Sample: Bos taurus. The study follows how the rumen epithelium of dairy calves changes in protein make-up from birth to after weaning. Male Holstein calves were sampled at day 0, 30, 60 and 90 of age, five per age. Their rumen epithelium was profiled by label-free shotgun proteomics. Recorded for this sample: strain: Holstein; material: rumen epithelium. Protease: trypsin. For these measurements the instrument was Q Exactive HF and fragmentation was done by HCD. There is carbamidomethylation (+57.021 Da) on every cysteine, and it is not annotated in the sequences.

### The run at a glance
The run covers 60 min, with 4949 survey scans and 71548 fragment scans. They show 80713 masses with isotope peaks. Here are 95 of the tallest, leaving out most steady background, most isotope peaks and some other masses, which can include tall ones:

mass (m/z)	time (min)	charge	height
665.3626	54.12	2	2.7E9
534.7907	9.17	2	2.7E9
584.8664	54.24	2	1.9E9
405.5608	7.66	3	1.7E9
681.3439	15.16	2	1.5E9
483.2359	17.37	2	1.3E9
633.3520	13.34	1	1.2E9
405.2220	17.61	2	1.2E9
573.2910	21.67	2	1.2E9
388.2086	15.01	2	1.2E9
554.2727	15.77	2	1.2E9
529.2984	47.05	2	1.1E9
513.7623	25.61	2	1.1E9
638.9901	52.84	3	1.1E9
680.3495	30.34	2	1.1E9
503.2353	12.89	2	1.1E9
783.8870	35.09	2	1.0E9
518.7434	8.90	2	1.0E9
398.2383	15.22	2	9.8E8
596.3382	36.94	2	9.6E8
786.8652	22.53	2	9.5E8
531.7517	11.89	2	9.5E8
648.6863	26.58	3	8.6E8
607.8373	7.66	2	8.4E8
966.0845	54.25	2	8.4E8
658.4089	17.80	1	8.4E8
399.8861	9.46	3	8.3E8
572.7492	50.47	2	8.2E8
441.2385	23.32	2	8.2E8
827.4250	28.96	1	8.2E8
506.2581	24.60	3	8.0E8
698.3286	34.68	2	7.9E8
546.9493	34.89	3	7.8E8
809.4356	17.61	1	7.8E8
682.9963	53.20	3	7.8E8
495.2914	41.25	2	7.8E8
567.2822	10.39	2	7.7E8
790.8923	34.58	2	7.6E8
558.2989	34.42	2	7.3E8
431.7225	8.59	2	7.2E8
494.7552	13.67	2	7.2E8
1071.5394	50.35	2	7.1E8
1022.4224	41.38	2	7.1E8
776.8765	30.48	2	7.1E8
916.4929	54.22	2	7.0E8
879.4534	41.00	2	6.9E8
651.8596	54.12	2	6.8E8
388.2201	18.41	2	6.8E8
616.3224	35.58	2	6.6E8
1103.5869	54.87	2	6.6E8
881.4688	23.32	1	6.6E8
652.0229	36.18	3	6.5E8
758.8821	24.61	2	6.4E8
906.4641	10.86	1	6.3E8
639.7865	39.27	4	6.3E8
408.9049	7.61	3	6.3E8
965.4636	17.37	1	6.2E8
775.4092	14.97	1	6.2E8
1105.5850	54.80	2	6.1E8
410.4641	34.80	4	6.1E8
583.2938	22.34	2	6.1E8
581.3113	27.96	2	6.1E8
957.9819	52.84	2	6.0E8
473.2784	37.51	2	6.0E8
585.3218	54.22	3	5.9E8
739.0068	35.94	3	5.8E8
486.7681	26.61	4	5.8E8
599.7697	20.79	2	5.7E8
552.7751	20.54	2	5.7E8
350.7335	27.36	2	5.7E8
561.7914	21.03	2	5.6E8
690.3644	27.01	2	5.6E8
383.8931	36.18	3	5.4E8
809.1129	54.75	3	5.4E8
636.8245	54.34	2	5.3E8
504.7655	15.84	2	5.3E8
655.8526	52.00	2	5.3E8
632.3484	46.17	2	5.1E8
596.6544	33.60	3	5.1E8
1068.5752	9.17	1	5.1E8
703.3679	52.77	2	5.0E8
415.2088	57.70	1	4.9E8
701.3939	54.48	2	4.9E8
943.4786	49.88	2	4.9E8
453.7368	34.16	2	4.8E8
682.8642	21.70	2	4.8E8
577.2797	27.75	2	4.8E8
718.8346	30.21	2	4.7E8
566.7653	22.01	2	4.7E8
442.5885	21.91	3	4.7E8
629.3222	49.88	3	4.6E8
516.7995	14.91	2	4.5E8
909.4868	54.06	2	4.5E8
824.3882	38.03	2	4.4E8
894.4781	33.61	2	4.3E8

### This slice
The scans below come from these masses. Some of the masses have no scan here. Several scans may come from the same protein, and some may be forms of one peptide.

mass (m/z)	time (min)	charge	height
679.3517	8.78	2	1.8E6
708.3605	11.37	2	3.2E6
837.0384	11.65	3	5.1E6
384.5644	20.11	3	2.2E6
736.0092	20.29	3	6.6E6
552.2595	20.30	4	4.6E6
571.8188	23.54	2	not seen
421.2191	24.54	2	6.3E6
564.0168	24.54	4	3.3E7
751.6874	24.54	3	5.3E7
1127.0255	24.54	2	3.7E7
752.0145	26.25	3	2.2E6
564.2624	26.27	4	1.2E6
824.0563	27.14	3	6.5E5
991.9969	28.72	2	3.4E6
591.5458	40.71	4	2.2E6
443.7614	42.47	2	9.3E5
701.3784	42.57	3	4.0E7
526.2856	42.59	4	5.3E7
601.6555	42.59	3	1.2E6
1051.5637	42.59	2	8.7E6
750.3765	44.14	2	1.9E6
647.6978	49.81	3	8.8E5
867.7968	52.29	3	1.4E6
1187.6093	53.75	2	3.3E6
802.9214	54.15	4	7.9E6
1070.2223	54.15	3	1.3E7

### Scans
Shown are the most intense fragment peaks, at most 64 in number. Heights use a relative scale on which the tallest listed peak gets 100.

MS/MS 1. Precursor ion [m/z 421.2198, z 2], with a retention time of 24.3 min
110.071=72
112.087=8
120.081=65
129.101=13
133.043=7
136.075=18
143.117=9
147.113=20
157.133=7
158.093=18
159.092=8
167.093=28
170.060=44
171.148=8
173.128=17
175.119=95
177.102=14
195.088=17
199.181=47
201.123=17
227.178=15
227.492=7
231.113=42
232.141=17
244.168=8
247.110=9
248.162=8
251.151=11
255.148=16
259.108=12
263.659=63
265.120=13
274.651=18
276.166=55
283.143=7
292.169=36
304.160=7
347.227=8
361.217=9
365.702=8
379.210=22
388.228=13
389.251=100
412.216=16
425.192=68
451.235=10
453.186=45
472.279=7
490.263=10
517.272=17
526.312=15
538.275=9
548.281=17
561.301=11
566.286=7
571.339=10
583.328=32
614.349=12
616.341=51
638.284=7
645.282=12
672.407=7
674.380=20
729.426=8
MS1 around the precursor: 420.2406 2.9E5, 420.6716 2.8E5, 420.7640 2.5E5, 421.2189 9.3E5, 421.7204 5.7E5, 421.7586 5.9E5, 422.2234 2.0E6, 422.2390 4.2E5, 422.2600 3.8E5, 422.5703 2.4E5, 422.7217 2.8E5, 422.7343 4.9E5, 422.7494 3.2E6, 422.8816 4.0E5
Identified fragments:
| m/z | ion |
|---|---|
| 175.119 | y1 |
| 276.166 | y2 |
| 389.251 | y3 |
| 526.312 | y4 |
| 263.659 | y4(2+) |
| 583.328 | y5 |
| 292.169 | y5(2+) |
| 365.702 | y6(2+) |
| 259.108 | b2 |
| 453.186 | b4 |
| 158.093 | y1-NH3 |
| 255.148 | y4-NH3(2+) |
| 231.113 | a2 |
| 425.192 | a4 |
| 412.216 | parent-H2O(2+) |
| 167.093 | int. GH-CO |
| 195.088 | int. GH |
| 251.151 | int. HL |
| 110.071 | H immonium |
| 112.087 | R-NH3 immonium |
| 120.081 | F immonium |
Call: (-17.03)-QFGHLTR
Certainty: very high
Lower-ranked matches: none close

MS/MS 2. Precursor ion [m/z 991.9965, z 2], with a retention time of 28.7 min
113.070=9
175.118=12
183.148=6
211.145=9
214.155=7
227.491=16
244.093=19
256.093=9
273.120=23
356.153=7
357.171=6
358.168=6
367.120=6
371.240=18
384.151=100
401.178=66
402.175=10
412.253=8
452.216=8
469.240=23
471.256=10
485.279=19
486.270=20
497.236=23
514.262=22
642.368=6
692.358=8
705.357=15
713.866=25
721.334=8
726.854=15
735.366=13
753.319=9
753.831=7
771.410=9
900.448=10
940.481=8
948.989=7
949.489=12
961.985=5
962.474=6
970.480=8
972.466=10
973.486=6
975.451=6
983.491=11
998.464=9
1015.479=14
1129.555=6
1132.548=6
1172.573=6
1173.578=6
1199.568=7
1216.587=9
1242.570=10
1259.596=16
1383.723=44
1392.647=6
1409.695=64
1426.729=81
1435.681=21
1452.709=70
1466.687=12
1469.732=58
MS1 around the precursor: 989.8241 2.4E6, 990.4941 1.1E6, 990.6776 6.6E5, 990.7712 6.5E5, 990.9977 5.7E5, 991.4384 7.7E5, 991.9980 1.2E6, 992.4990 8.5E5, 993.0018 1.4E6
Identified fragments: no assignments
Call: no peptide assigned

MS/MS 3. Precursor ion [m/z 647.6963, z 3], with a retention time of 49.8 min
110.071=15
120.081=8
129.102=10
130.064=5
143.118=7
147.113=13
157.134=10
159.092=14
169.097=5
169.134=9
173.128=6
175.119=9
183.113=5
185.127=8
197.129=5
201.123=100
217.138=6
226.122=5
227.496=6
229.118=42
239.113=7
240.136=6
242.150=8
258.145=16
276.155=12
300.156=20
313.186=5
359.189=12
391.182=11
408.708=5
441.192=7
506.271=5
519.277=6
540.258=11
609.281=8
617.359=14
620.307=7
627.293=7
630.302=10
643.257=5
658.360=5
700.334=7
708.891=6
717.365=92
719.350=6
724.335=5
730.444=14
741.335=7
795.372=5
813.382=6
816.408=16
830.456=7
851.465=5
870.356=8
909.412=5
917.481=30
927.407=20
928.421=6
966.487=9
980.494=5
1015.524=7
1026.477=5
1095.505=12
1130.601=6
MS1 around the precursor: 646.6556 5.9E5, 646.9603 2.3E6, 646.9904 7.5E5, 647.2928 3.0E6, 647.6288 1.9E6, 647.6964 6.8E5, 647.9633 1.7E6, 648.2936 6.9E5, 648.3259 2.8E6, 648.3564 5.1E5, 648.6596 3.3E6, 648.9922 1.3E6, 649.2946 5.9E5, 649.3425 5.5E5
Identified fragments:
| m/z | ion |
|---|---|
| 147.113 | y1 |
| 617.359 | y6 |
| 730.444 | y7 |
| 658.360 | b6 |
| 1015.524 | b9 |
| 129.102 | y1-H2O |
| 258.145 | y2-NH3 |
| 110.071 | H immonium |
Call: PNHPVLLEDPVLSAIAQK
Certainty: moderate
Lower-ranked matches: none close

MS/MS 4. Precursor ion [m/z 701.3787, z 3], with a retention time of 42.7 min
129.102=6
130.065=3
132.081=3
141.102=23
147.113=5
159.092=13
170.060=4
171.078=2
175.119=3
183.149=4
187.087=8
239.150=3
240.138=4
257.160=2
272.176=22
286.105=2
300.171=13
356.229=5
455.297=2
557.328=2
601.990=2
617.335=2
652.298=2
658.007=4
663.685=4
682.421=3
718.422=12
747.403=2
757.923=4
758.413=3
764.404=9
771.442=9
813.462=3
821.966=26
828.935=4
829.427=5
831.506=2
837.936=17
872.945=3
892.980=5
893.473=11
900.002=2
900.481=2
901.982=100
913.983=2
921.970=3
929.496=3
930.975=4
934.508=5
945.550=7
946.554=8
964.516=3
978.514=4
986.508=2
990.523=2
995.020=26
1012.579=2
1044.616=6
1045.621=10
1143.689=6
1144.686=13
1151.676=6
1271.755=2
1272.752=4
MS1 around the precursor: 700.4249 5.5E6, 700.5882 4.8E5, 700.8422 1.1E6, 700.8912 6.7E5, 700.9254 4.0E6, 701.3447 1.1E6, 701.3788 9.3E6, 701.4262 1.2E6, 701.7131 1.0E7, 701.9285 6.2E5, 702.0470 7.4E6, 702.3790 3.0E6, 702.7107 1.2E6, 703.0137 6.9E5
Identified fragments:
| m/z | ion |
|---|---|
| 147.113 | y1 |
| 557.328 | y5 |
| 1151.676 | y10 |
| 771.442 | y13(2+) |
| 821.966 | y14(2+) |
| 901.982 | y15(2+) |
| 995.020 | y16(2+) |
| 663.685 | y16(3+) |
| 300.171 | b2 |
| 913.983 | b15(2+) |
| 978.514 | b16(2+) |
| 129.102 | y1-H2O |
| 892.980 | y15-H2O(2+) |
| 893.473 | y15-NH3(2+) |
| 986.508 | y16-NH3(2+) |
| 764.404 | b12-H2O(2+) |
| 272.176 | a2 |
| 159.092 | W immonium |
Call: LWCTSFRPELVRPALEK
Certainty: very high
Lower-ranked matches: none close
Probably co-isolated: KQVVNIPSFIVR/2 at m/z 700.43, with y1 175.119, b2 257.160, b3 356.229, b4 455.297, b6 682.421, y6 718.422, y7 831.506, y8 945.550, y9 1044.616, y10 1143.689

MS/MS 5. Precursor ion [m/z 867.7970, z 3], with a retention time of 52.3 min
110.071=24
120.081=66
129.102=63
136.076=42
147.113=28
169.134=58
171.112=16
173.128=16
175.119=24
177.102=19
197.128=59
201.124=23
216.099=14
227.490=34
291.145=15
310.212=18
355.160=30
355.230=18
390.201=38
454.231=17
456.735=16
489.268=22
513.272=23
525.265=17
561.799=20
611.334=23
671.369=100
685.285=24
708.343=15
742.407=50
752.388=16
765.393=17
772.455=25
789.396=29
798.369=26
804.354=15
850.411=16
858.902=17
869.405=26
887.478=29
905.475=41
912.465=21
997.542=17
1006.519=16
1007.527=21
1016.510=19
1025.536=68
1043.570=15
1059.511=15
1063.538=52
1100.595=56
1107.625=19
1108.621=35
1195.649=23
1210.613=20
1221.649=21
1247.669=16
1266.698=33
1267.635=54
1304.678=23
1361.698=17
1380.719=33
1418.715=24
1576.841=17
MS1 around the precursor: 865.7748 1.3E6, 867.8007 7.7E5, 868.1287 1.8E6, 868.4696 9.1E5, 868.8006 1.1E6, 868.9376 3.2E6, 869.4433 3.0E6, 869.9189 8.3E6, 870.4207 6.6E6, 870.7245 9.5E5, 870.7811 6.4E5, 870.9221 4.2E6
Identified fragments:
| m/z | ion |
|---|---|
| 147.113 | y1 |
| 671.369 | y6 |
| 742.407 | y7 |
| 905.475 | y8 |
| 1006.519 | y9 |
| 1063.538 | y10 |
| 1210.613 | y11 |
| 1267.635 | y12 |
| 1380.719 | y13 |
| 1576.841 | y15 |
| 765.393 | b7 |
| 912.465 | b8 |
| 456.735 | b8(2+) |
| 1025.536 | b9 |
| 513.272 | b9(2+) |
| 561.799 | b10(2+) |
| 1221.649 | b11 |
| 611.334 | b11(2+) |
| 129.102 | y1-H2O |
| 201.124 | y2-NH3 |
| 887.478 | y8-H2O |
| 1007.527 | b9-H2O |
| 997.542 | a9 |
| 169.134 | int. PV-CO |
| 171.112 | int. LG |
| 197.128 | int. PV |
| 310.212 | int. IPV |
| 355.160 | int. PQE |
| 454.231 | int. PQEV |
| 525.265 | int. PQEVA |
| 110.071 | H immonium |
| 120.081 | F immonium |
| 136.076 | Y immonium |
Call: VKLN(+0.98)DGHFIPVLGFGTYAPQEVAK
Certainty: high
Lower-ranked matches: none close

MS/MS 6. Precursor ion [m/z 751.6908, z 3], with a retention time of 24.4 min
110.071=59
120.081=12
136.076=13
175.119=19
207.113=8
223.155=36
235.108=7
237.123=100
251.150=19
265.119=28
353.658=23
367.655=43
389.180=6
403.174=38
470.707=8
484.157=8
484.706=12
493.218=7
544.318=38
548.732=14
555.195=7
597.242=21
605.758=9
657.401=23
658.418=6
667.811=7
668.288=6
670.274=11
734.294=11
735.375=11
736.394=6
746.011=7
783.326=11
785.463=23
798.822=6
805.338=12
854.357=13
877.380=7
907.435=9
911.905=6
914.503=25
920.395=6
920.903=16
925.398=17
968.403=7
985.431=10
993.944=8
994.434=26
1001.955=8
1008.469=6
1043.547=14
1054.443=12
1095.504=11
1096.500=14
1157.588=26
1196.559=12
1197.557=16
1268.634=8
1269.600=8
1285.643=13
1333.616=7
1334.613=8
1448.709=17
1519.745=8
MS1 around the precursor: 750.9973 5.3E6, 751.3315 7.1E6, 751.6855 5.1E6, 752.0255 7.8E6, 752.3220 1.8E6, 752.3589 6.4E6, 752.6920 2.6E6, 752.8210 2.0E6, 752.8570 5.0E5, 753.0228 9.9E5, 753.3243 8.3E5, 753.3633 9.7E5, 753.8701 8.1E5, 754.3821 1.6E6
Identified fragments:
| m/z | ion |
|---|---|
| 175.119 | y1 |
| 544.318 | y5 |
| 657.401 | y6 |
| 785.463 | y7 |
| 914.503 | y8 |
| 1043.547 | y9 |
| 1157.588 | y10 |
| 1285.643 | y11 |
| 1448.709 | y12 |
| 1519.745 | y13 |
| 1001.955 | y17(2+) |
| 251.150 | b2 |
| 597.242 | b5 |
| 734.294 | b6 |
| 367.655 | b6(2+) |
| 805.338 | b7 |
| 403.174 | b7(2+) |
| 968.403 | b8 |
| 484.706 | b8(2+) |
| 548.732 | b9(2+) |
| 605.758 | b10(2+) |
| 670.274 | b11(2+) |
| 798.822 | b13(2+) |
| 1268.634 | y11-NH3 |
| 223.155 | a2 |
| 746.011 | parent-NH3(3+) |
| 207.113 | int. AY-CO |
| 235.108 | int. AY |
| 484.157 | int. DCAH |
| 110.071 | H immonium |
| 136.076 | Y immonium |
Call: HIDCAHAYQNEEQIGQAIR
Certainty: very high
Lower-ranked matches: none close
Probably co-isolated: TYFSCTSAHTSTGDGTAMVTR/3 at m/z 751.00, with b2 265.119, y7 735.375, y10 1008.469, y11 1095.504, y12 1196.559, y13 1333.616

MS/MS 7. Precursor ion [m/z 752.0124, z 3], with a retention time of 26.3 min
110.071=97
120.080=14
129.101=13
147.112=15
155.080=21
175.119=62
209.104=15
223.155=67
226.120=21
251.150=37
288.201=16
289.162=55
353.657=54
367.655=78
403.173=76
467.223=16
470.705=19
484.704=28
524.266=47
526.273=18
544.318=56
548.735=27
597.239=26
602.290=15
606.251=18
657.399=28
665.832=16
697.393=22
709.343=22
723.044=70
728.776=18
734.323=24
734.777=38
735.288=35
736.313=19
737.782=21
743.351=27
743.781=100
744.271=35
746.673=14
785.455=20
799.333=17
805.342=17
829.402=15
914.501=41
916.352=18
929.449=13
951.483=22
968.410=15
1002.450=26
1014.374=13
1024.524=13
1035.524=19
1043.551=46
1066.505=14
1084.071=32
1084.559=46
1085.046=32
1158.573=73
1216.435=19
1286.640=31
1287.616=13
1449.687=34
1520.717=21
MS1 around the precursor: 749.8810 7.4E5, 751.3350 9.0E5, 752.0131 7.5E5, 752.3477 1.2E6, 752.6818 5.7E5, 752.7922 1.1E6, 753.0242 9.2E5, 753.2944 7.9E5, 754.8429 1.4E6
Against scan 6, this peptide measures about 0.96 Da heavier. Recurring here: scan 6's b8(2+), b9(2+), y1, y5, y6, y7, y8 and y9. Shifted by that mass, divided by the ion's charge: that scan's b10(2+) to 606.251, y10 to 1158.573, y12 to 1449.687, y13 to 1520.717, y17(2+) to 1002.450.
Identified fragments:
| m/z | ion |
|---|---|
| 175.119 | y1 |
| 288.201 | y2 |
| 544.318 | y5 |
| 657.399 | y6 |
| 785.455 | y7 |
| 914.501 | y8 |
| 1043.551 | y9 |
| 1158.573 | y10 |
| 1286.640 | y11 |
| 1449.687 | y12 |
| 1520.717 | y13 |
| 829.402 | y14(2+) |
| 1002.450 | y17(2+) |
| 251.150 | b2 |
| 597.239 | b5 |
| 367.655 | b6(2+) |
| 805.342 | b7 |
| 403.173 | b7(2+) |
| 968.410 | b8 |
| 484.704 | b8(2+) |
| 548.735 | b9(2+) |
| 606.251 | b10(2+) |
| 735.288 | b12(2+) |
| 799.333 | b13(2+) |
| 223.155 | a2 |
| 209.104 | int. AH |
| 110.071 | H immonium |
Call: HIDCAHAYQN(+0.98)EEQIGQAIR
Certainty: very high
Lower-ranked matches: none close

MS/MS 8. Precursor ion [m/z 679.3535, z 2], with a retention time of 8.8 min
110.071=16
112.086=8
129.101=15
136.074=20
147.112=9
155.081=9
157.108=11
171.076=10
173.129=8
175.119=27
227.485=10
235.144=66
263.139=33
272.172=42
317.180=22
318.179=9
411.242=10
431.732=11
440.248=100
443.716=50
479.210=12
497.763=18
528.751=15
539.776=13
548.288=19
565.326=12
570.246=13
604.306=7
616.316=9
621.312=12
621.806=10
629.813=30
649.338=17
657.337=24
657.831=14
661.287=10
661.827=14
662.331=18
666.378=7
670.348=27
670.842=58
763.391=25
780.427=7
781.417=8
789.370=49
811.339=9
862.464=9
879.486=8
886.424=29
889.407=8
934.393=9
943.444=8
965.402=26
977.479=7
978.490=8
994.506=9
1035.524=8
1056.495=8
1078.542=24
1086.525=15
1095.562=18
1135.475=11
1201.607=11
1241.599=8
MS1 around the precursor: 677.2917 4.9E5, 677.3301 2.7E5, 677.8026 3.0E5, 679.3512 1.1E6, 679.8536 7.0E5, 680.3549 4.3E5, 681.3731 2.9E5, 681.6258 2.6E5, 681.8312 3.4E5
Identified fragments:
| m/z | ion |
|---|---|
| 175.119 | y1 |
| 272.172 | y2 |
| 565.326 | y4 |
| 666.378 | y5 |
| 780.427 | y6 |
| 879.486 | y7 |
| 440.248 | y7(2+) |
| 994.506 | y8 |
| 497.763 | y8(2+) |
| 1095.562 | y9 |
| 548.288 | y9(2+) |
| 629.813 | y10(2+) |
| 263.139 | b2 |
| 479.210 | b4 |
| 1086.525 | b9 |
| 157.108 | y1-H2O |
| 411.242 | y3-NH3 |
| 763.391 | y6-NH3 |
| 862.464 | y7-NH3 |
| 431.732 | y7-NH3(2+) |
| 977.479 | y8-NH3 |
| 1078.542 | y9-NH3 |
| 539.776 | y9-NH3(2+) |
| 1241.599 | y10-NH3 |
| 621.312 | y10-NH3(2+) |
| 235.144 | a2 |
| 670.348 | parent-H2O(2+) |
| 670.842 | parent-NH3(2+) |
| 110.071 | H immonium |
| 112.086 | R-NH3 immonium |
| 136.074 | Y immonium |
| 978.490 | y8-NH3 M+1 |
Call: VYTDVNTHRPR
Certainty: very high
Lower-ranked matches: none close

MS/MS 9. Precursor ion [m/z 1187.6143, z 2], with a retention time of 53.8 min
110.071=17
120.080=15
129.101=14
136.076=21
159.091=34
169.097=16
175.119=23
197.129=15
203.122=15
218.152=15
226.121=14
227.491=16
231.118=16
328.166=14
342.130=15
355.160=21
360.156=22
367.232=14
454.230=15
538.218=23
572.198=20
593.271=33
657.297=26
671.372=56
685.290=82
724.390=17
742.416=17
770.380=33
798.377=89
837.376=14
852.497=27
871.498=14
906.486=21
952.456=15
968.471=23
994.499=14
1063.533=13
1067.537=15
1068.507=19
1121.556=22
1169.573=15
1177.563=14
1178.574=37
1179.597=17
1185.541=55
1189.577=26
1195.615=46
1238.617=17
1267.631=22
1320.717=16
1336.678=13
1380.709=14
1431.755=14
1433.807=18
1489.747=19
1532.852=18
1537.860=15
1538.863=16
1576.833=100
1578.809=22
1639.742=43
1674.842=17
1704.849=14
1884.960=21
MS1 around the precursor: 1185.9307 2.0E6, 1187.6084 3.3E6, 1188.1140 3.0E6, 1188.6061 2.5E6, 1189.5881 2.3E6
Against scan 5, this peptide measures about 227.16 Da lighter. Shared peaks include that scan's y6, y7, y10, y12, y13 and y15. Shifted by that mass: scan 5's b9 to 798.377 (b7 here), b11 to 994.499 (b9 here).
Identified fragments:
| m/z | ion |
|---|---|
| 218.152 | y2 |
| 671.372 | y6 |
| 742.416 | y7 |
| 1063.533 | y10 |
| 1267.631 | y12 |
| 1380.709 | y13 |
| 1576.833 | y15 |
| 538.218 | b5 |
| 685.290 | b6 |
| 798.377 | b7 |
| 994.499 | b9 |
| 129.101 | y1-H2O |
| 724.390 | y7-H2O |
| 657.297 | a6 |
| 770.380 | a7 |
| 355.160 | int. PQE |
| 367.232 | int. PVLG |
| 454.230 | int. PQEV |
| 110.071 | H immonium |
| 120.080 | F immonium |
| 136.076 | Y immonium |
Call: LN(+0.98)DGHFIPVLGFGTYAPQEVAK
Certainty: high
Lower-ranked matches: none close

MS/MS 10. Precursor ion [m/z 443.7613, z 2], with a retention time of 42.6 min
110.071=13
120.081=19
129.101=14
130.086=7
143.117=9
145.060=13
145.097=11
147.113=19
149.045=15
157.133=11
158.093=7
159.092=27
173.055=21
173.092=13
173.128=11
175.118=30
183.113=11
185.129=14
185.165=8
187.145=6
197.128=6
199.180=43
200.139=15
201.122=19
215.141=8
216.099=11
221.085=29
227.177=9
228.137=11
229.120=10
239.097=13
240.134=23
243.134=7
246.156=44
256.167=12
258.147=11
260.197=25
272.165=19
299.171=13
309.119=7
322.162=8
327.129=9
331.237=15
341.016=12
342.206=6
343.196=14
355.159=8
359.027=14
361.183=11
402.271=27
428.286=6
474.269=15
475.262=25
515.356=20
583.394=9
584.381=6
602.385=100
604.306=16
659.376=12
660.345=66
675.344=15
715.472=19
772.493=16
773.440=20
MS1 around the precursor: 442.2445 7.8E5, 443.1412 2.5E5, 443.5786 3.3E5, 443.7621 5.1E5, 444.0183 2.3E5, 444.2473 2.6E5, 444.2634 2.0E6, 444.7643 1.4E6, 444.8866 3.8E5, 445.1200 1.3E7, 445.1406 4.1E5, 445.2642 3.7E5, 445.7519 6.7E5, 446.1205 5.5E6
Identified fragments:
| m/z | ion |
|---|---|
| 175.118 | y1 |
| 246.156 | y2 |
| 361.183 | y3 |
| 474.269 | y4 |
| 660.345 | y5 |
| 773.440 | y6 |
| 227.177 | b2 |
| 158.093 | y1-NH3 |
| 229.120 | y4-NH3(2+) |
| 322.162 | y5-NH3(2+) |
| 199.180 | a2 |
| 159.092 | W immonium |
Call: ILWIDAR
Certainty: very high
Lower-ranked matches: none close

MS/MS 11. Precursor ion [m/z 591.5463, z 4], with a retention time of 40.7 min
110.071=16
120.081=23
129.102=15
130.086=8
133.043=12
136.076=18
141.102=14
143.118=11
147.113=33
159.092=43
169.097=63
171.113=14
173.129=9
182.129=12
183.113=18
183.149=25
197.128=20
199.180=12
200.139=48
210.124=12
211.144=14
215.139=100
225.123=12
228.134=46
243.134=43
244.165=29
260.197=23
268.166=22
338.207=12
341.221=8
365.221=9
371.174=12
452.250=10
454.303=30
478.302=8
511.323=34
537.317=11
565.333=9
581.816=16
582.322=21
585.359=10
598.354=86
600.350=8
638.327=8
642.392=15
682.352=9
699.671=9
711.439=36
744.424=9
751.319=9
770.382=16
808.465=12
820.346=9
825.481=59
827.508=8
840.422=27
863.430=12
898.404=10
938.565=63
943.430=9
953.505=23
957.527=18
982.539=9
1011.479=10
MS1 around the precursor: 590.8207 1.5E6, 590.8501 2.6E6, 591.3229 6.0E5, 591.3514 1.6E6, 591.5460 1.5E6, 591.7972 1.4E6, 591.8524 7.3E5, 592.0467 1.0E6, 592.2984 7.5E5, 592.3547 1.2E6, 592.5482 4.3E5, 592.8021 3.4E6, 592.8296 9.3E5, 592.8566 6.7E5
Identified fragments:
| m/z | ion |
|---|---|
| 147.113 | y1 |
| 260.197 | y2 |
| 744.424 | y7 |
| 982.539 | y9 |
| 770.382 | y14(2+) |
| 863.430 | y15(2+) |
| 943.430 | y16(2+) |
| 169.097 | b2 |
| 268.166 | b3 |
| 365.221 | b4 |
| 478.302 | b5 |
| 638.327 | b6 |
| 129.102 | y1-H2O |
| 130.086 | y1-NH3 |
| 141.102 | a2 |
| 371.174 | int. PLC |
| 110.071 | H immonium |
| 120.081 | F immonium |
| 133.043 | C(cam) immonium |
| 159.092 | W immonium |
Call: PAVPLCWSEGHFTHGNDVVLK
Certainty: very high
Lower-ranked matches: none close

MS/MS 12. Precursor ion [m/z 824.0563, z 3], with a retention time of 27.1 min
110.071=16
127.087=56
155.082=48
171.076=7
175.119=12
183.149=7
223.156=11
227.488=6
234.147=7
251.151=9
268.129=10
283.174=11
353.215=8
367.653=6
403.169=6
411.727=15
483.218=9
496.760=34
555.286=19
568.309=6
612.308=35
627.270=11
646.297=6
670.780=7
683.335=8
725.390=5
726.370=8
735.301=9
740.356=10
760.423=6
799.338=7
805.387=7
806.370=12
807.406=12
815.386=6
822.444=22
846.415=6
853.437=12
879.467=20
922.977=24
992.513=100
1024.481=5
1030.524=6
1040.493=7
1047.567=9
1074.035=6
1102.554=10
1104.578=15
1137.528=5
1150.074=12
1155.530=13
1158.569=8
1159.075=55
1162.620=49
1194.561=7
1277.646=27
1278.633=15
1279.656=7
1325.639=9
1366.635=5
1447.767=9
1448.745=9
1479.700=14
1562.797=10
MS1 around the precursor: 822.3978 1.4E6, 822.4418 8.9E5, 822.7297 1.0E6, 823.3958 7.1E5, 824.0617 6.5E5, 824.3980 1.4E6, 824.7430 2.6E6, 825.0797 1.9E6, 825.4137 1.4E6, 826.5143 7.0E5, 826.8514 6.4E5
Identified fragments: no assignments
Call: no reliable match

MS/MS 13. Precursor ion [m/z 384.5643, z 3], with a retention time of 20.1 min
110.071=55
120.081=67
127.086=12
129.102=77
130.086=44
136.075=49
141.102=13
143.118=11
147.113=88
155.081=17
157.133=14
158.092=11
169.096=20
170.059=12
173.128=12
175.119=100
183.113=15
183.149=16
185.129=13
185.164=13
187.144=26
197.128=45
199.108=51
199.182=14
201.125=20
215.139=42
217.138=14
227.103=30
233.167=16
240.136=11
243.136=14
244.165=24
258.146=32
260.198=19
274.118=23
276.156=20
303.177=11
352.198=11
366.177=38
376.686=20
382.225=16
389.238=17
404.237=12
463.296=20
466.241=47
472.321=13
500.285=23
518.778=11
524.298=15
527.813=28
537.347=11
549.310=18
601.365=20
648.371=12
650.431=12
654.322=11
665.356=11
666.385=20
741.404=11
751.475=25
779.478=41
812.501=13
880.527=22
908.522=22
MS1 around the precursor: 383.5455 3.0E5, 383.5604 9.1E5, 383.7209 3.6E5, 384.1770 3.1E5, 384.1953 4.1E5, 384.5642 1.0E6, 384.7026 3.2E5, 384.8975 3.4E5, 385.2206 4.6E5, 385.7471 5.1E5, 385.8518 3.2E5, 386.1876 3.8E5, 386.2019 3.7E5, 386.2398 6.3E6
Identified fragments:
| m/z | ion |
|---|---|
| 147.113 | y1 |
| 276.156 | y2 |
| 389.238 | y3 |
| 812.501 | y7 |
| 463.296 | y8(2+) |
| 527.813 | y9(2+) |
| 227.103 | b2 |
| 382.225 | b7(2+) |
| 129.102 | y1-H2O |
| 130.086 | y1-NH3 |
| 258.146 | y2-H2O |
| 199.108 | a2 |
Call: PELVRPALEK
Certainty: very high
Lower-ranked matches: none close

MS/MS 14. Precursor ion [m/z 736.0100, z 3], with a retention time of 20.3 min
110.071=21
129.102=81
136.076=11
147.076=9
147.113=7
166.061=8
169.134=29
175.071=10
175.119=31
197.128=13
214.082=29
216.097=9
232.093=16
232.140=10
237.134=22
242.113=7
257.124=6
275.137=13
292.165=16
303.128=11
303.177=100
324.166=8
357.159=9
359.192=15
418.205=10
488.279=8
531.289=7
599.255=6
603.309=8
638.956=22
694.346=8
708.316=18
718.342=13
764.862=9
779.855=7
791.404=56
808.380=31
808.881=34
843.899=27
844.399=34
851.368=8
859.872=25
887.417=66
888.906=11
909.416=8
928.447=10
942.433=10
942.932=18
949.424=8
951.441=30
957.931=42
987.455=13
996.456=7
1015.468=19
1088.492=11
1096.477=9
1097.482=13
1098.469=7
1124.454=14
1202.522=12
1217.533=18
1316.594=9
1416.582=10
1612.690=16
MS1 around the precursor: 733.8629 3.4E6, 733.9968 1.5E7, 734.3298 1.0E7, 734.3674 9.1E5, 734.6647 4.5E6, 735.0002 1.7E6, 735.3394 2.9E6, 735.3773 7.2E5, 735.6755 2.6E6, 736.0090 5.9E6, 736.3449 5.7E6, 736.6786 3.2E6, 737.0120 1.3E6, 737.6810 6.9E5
Identified fragments:
| m/z | ion |
|---|---|
| 175.119 | y1 |
| 303.177 | y2 |
| 418.205 | y3 |
| 531.289 | y4 |
| 694.346 | y5 |
| 791.404 | y6 |
| 1088.492 | y8 |
| 1217.533 | y9 |
| 1316.594 | y10 |
| 779.855 | y12(2+) |
| 859.872 | y13(2+) |
| 957.931 | y15(2+) |
| 638.956 | y15(3+) |
| 292.165 | b2 |
| 708.316 | b11(2+) |
| 949.424 | y15-NH3(2+) |
| 275.137 | b2-NH3 |
| 357.159 | int. PVC |
| 599.255 | int. PVCNQ |
| 110.071 | H immonium |
| 136.076 | Y immonium |
Call: YKPVCNQVECHPYLN(+0.98)QR
Certainty: very high
Lower-ranked matches: none close

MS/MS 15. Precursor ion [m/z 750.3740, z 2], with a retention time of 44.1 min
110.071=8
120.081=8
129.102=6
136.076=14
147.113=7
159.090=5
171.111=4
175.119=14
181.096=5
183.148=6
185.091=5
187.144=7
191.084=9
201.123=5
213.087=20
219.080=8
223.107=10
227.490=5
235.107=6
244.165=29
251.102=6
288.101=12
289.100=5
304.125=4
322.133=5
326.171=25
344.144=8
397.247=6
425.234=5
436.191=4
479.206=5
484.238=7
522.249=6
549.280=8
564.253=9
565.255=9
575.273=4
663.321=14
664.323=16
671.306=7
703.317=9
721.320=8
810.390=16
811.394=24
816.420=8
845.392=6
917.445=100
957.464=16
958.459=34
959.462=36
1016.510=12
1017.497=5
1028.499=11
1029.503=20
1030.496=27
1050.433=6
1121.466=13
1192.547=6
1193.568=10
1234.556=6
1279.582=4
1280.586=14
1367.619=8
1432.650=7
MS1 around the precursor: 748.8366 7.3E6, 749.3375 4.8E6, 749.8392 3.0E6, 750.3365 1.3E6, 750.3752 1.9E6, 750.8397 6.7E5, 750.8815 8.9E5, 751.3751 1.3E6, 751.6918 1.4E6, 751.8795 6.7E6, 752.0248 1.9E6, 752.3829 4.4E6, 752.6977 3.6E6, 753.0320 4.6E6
Identified fragments:
| m/z | ion |
|---|---|
| 175.119 | y1 |
| 549.280 | y4 |
| 721.320 | y6 |
| 917.445 | y8 |
| 1016.510 | y9 |
| 484.238 | b5 |
| 703.317 | y6-H2O |
| 326.171 | int. PDL |
| 159.090 | W immonium |
Call: ASPDLVPVGDWTSR
Certainty: high
Lower-ranked matches: none close

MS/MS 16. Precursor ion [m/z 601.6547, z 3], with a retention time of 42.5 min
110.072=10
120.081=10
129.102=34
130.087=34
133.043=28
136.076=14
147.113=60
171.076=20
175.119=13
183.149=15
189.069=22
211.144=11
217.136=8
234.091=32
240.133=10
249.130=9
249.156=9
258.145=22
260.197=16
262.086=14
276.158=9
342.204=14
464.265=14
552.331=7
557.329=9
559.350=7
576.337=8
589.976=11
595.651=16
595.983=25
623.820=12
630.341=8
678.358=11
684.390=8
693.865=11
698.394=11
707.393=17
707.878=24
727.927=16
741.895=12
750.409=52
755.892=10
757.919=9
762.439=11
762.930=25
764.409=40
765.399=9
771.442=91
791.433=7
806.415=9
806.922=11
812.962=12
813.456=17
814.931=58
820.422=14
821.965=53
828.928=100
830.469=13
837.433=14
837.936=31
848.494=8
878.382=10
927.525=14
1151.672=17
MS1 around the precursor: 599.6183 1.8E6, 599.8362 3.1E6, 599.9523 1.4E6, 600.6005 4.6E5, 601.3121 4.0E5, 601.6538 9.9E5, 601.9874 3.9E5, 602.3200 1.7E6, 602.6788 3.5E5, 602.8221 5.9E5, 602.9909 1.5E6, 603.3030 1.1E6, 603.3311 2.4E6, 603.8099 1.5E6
Compared with scan 4, this peptide measures about 299.17 Da lighter. The two peak together, so the shorter may have broken off the longer in the ion source. Shared peaks include that scan's y1, y5, y10, y13(2+) and y14(2+). Shifted by that mass, divided by the ion's charge: scan 4's b15(2+) to 764.409 (b13(2+) here), b16(2+) to 828.928 (b14(2+) here).
Identified fragments:
| m/z | ion |
|---|---|
| 147.113 | y1 |
| 276.158 | y2 |
| 557.329 | y5 |
| 1151.672 | y10 |
| 576.337 | y10(2+) |
| 727.927 | y12(2+) |
| 771.442 | y13(2+) |
| 821.965 | y14(2+) |
| 262.086 | b2 |
| 878.382 | b7 |
| 623.820 | b10(2+) |
| 764.409 | b13(2+) |
| 828.928 | b14(2+) |
| 129.102 | y1-H2O |
| 130.087 | y1-NH3 |
| 258.145 | y2-H2O |
| 762.439 | y13-H2O(2+) |
| 762.930 | y13-NH3(2+) |
| 812.962 | y14-H2O(2+) |
| 813.456 | y14-NH3(2+) |
| 755.892 | b13-NH3(2+) |
| 820.422 | b14-NH3(2+) |
| 133.043 | a1 |
| 234.091 | a2 |
| 595.651 | parent-H2O(3+) |
| 595.983 | parent-NH3(3+) |
| 342.204 | int. ELV |
| 120.081 | F immonium |
Call: CTSFRPELVRPALEK
Certainty: very high
Lower-ranked matches: none close

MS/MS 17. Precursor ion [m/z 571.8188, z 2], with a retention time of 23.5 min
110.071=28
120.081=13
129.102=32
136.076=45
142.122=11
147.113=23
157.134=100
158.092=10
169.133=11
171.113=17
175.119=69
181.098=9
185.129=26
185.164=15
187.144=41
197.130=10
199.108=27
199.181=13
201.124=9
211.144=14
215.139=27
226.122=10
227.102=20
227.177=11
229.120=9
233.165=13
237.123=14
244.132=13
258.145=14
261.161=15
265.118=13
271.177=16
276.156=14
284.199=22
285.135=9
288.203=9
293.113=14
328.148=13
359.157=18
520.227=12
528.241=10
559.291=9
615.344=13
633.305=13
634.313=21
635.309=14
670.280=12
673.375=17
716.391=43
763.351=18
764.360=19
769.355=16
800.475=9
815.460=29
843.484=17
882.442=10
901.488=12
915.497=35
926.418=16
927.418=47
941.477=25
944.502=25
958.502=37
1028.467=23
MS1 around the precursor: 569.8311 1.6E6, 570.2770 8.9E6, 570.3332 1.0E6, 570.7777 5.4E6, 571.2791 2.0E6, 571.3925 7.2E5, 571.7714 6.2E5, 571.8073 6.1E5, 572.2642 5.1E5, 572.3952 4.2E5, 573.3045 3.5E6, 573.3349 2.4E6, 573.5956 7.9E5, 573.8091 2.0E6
Identified fragments:
| m/z | ion |
|---|---|
| 175.119 | y1 |
| 288.203 | y2 |
| 673.375 | y5 |
| 843.484 | y7 |
| 958.502 | y8 |
| 185.129 | b2 |
| 158.092 | y1-NH3 |
| 271.177 | y2-NH3 |
| 941.477 | y8-NH3 |
| 157.134 | a2 |
Call: AIDGLNR(+0.98)NIR
Certainty: very high
Lower-ranked matches: none close

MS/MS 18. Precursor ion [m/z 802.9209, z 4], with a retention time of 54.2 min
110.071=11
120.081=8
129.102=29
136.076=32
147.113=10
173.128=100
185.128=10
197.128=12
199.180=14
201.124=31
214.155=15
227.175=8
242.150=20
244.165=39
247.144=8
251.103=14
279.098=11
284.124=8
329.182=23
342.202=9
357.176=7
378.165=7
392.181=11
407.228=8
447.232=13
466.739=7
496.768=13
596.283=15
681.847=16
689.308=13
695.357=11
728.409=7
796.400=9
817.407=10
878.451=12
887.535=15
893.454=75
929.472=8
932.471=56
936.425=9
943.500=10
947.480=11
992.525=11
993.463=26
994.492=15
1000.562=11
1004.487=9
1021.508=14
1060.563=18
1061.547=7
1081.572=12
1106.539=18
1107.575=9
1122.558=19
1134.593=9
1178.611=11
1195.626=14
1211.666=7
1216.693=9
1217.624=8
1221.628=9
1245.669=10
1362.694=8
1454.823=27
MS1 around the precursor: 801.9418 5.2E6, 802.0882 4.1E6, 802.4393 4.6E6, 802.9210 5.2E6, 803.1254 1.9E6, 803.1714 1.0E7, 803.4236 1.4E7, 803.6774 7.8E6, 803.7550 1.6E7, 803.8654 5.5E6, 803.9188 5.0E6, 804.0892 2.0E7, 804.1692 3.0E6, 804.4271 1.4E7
Identified fragments:
| m/z | ion |
|---|---|
| 147.113 | y1 |
| 244.165 | y2 |
| 407.228 | y3 |
| 932.471 | y8 |
| 466.739 | y8(2+) |
| 1060.563 | y9 |
| 1454.823 | y13 |
| 943.500 | y16(2+) |
| 1081.572 | y18(2+) |
| 1195.626 | y20(2+) |
| 201.124 | b2 |
| 329.182 | b3 |
| 796.400 | b13(2+) |
| 129.102 | y1-H2O |
| 817.407 | y7-H2O |
| 173.128 | a2 |
| 185.128 | int. LA |
| 214.155 | int. LQ-CO |
| 242.150 | int. LQ |
| 251.103 | int. DY-CO |
| 279.098 | int. DY |
| 284.124 | int. PGE |
| 357.176 | int. QLD |
| 378.165 | int. DYV |
| 392.181 | int. LDY |
| 110.071 | H immonium |
| 136.076 | Y immonium |
Call: SLQLDYVDLYIMHYPLALKPGEELYPK
Certainty: high
Lower-ranked matches: none close

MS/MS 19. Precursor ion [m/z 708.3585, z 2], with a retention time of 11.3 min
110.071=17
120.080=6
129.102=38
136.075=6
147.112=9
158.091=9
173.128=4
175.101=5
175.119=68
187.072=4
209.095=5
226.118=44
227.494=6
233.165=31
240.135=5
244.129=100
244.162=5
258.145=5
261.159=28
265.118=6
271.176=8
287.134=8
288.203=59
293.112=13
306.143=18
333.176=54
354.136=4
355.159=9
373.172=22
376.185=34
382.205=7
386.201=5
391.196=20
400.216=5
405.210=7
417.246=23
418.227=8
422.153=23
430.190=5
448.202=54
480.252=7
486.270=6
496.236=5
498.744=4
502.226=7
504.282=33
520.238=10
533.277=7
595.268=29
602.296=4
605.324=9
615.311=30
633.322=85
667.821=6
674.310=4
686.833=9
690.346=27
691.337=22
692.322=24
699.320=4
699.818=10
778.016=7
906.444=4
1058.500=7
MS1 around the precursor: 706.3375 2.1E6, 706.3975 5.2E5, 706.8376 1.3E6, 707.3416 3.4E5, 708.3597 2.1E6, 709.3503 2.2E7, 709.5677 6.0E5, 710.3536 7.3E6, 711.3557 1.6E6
Identified fragments: no assignments
Call: unidentified

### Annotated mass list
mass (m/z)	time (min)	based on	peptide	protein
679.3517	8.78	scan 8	VYTDVNTHRPR	CSNK2A1
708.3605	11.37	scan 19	unknown	-
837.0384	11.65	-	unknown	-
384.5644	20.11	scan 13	PELVRPALEK	Aldo-keto reductase family 1 member C4 (G3X7D7)
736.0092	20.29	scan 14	YKPVCNQVECHPYLN(+0.98)QR	Aldo-keto reductase family 1 member C4 (G3X7D7)
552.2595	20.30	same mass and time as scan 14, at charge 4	YKPVCNQVECHPYLN(+0.98)QR	Aldo-keto reductase family 1 member C4 (G3X7D7)
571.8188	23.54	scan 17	AIDGLNR(+0.98)NIR	Aldo-keto reductase family 1 member C4 (G3X7D7)
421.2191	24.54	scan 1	(-17.03)-QFGHLTR	UQCRQ
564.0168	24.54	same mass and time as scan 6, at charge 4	HIDCAHAYQNEEQIGQAIR	Aldo-keto reductase family 1 member C4 (G3X7D7)
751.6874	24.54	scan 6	HIDCAHAYQNEEQIGQAIR	Aldo-keto reductase family 1 member C4 (G3X7D7)
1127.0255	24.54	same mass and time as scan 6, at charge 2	HIDCAHAYQNEEQIGQAIR	Aldo-keto reductase family 1 member C4 (G3X7D7)
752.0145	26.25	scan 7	HIDCAHAYQN(+0.98)EEQIGQAIR	Aldo-keto reductase family 1 member C4 (G3X7D7)
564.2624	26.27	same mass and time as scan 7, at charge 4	HIDCAHAYQN(+0.98)EEQIGQAIR	Aldo-keto reductase family 1 member C4 (G3X7D7)
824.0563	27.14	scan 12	unknown	-
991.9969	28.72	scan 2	unknown	-
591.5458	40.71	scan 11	PAVPLCWSEGHFTHGNDVVLK	VSIG8
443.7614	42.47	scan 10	ILWIDAR	LRP1
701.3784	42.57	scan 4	LWCTSFRPELVRPALEK	Aldo-keto reductase family 1 member C4 (G3X7D7)
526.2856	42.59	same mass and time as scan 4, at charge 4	LWCTSFRPELVRPALEK	Aldo-keto reductase family 1 member C4 (G3X7D7)
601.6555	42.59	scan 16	CTSFRPELVRPALEK	Aldo-keto reductase family 1 member C4 (G3X7D7)
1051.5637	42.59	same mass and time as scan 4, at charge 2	LWCTSFRPELVRPALEK	Aldo-keto reductase family 1 member C4 (G3X7D7)
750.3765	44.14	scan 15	ASPDLVPVGDWTSR	AP2A2
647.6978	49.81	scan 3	PNHPVLLEDPVLSAIAQK (uncertain)	Aldo-keto reductase family 1 member C4 (G3X7D7), if the peptide is right
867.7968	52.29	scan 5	VKLN(+0.98)DGHFIPVLGFGTYAPQEVAK	Aldo-keto reductase family 1 member C4 (G3X7D7)
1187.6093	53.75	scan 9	LN(+0.98)DGHFIPVLGFGTYAPQEVAK	Aldo-keto reductase family 1 member C4 (G3X7D7)
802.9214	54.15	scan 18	SLQLDYVDLYIMHYPLALKPGEELYPK	Aldo-keto reductase family 1 member C4 (G3X7D7)
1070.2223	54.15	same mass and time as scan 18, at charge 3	SLQLDYVDLYIMHYPLALKPGEELYPK	Aldo-keto reductase family 1 member C4 (G3X7D7)

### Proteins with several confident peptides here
- Scans 4, 5, 6, 7, 9, 13, 14, 16, 17 and 18: 9 peptides of Aldo-keto reductase family 1 member C4 (LOC782061, G3X7D7). These scans cover residues 28-51, 68-86, 105-121, 125-151, 204-220 and 315-324 of its 343 residues. Scan 3 may belong here too.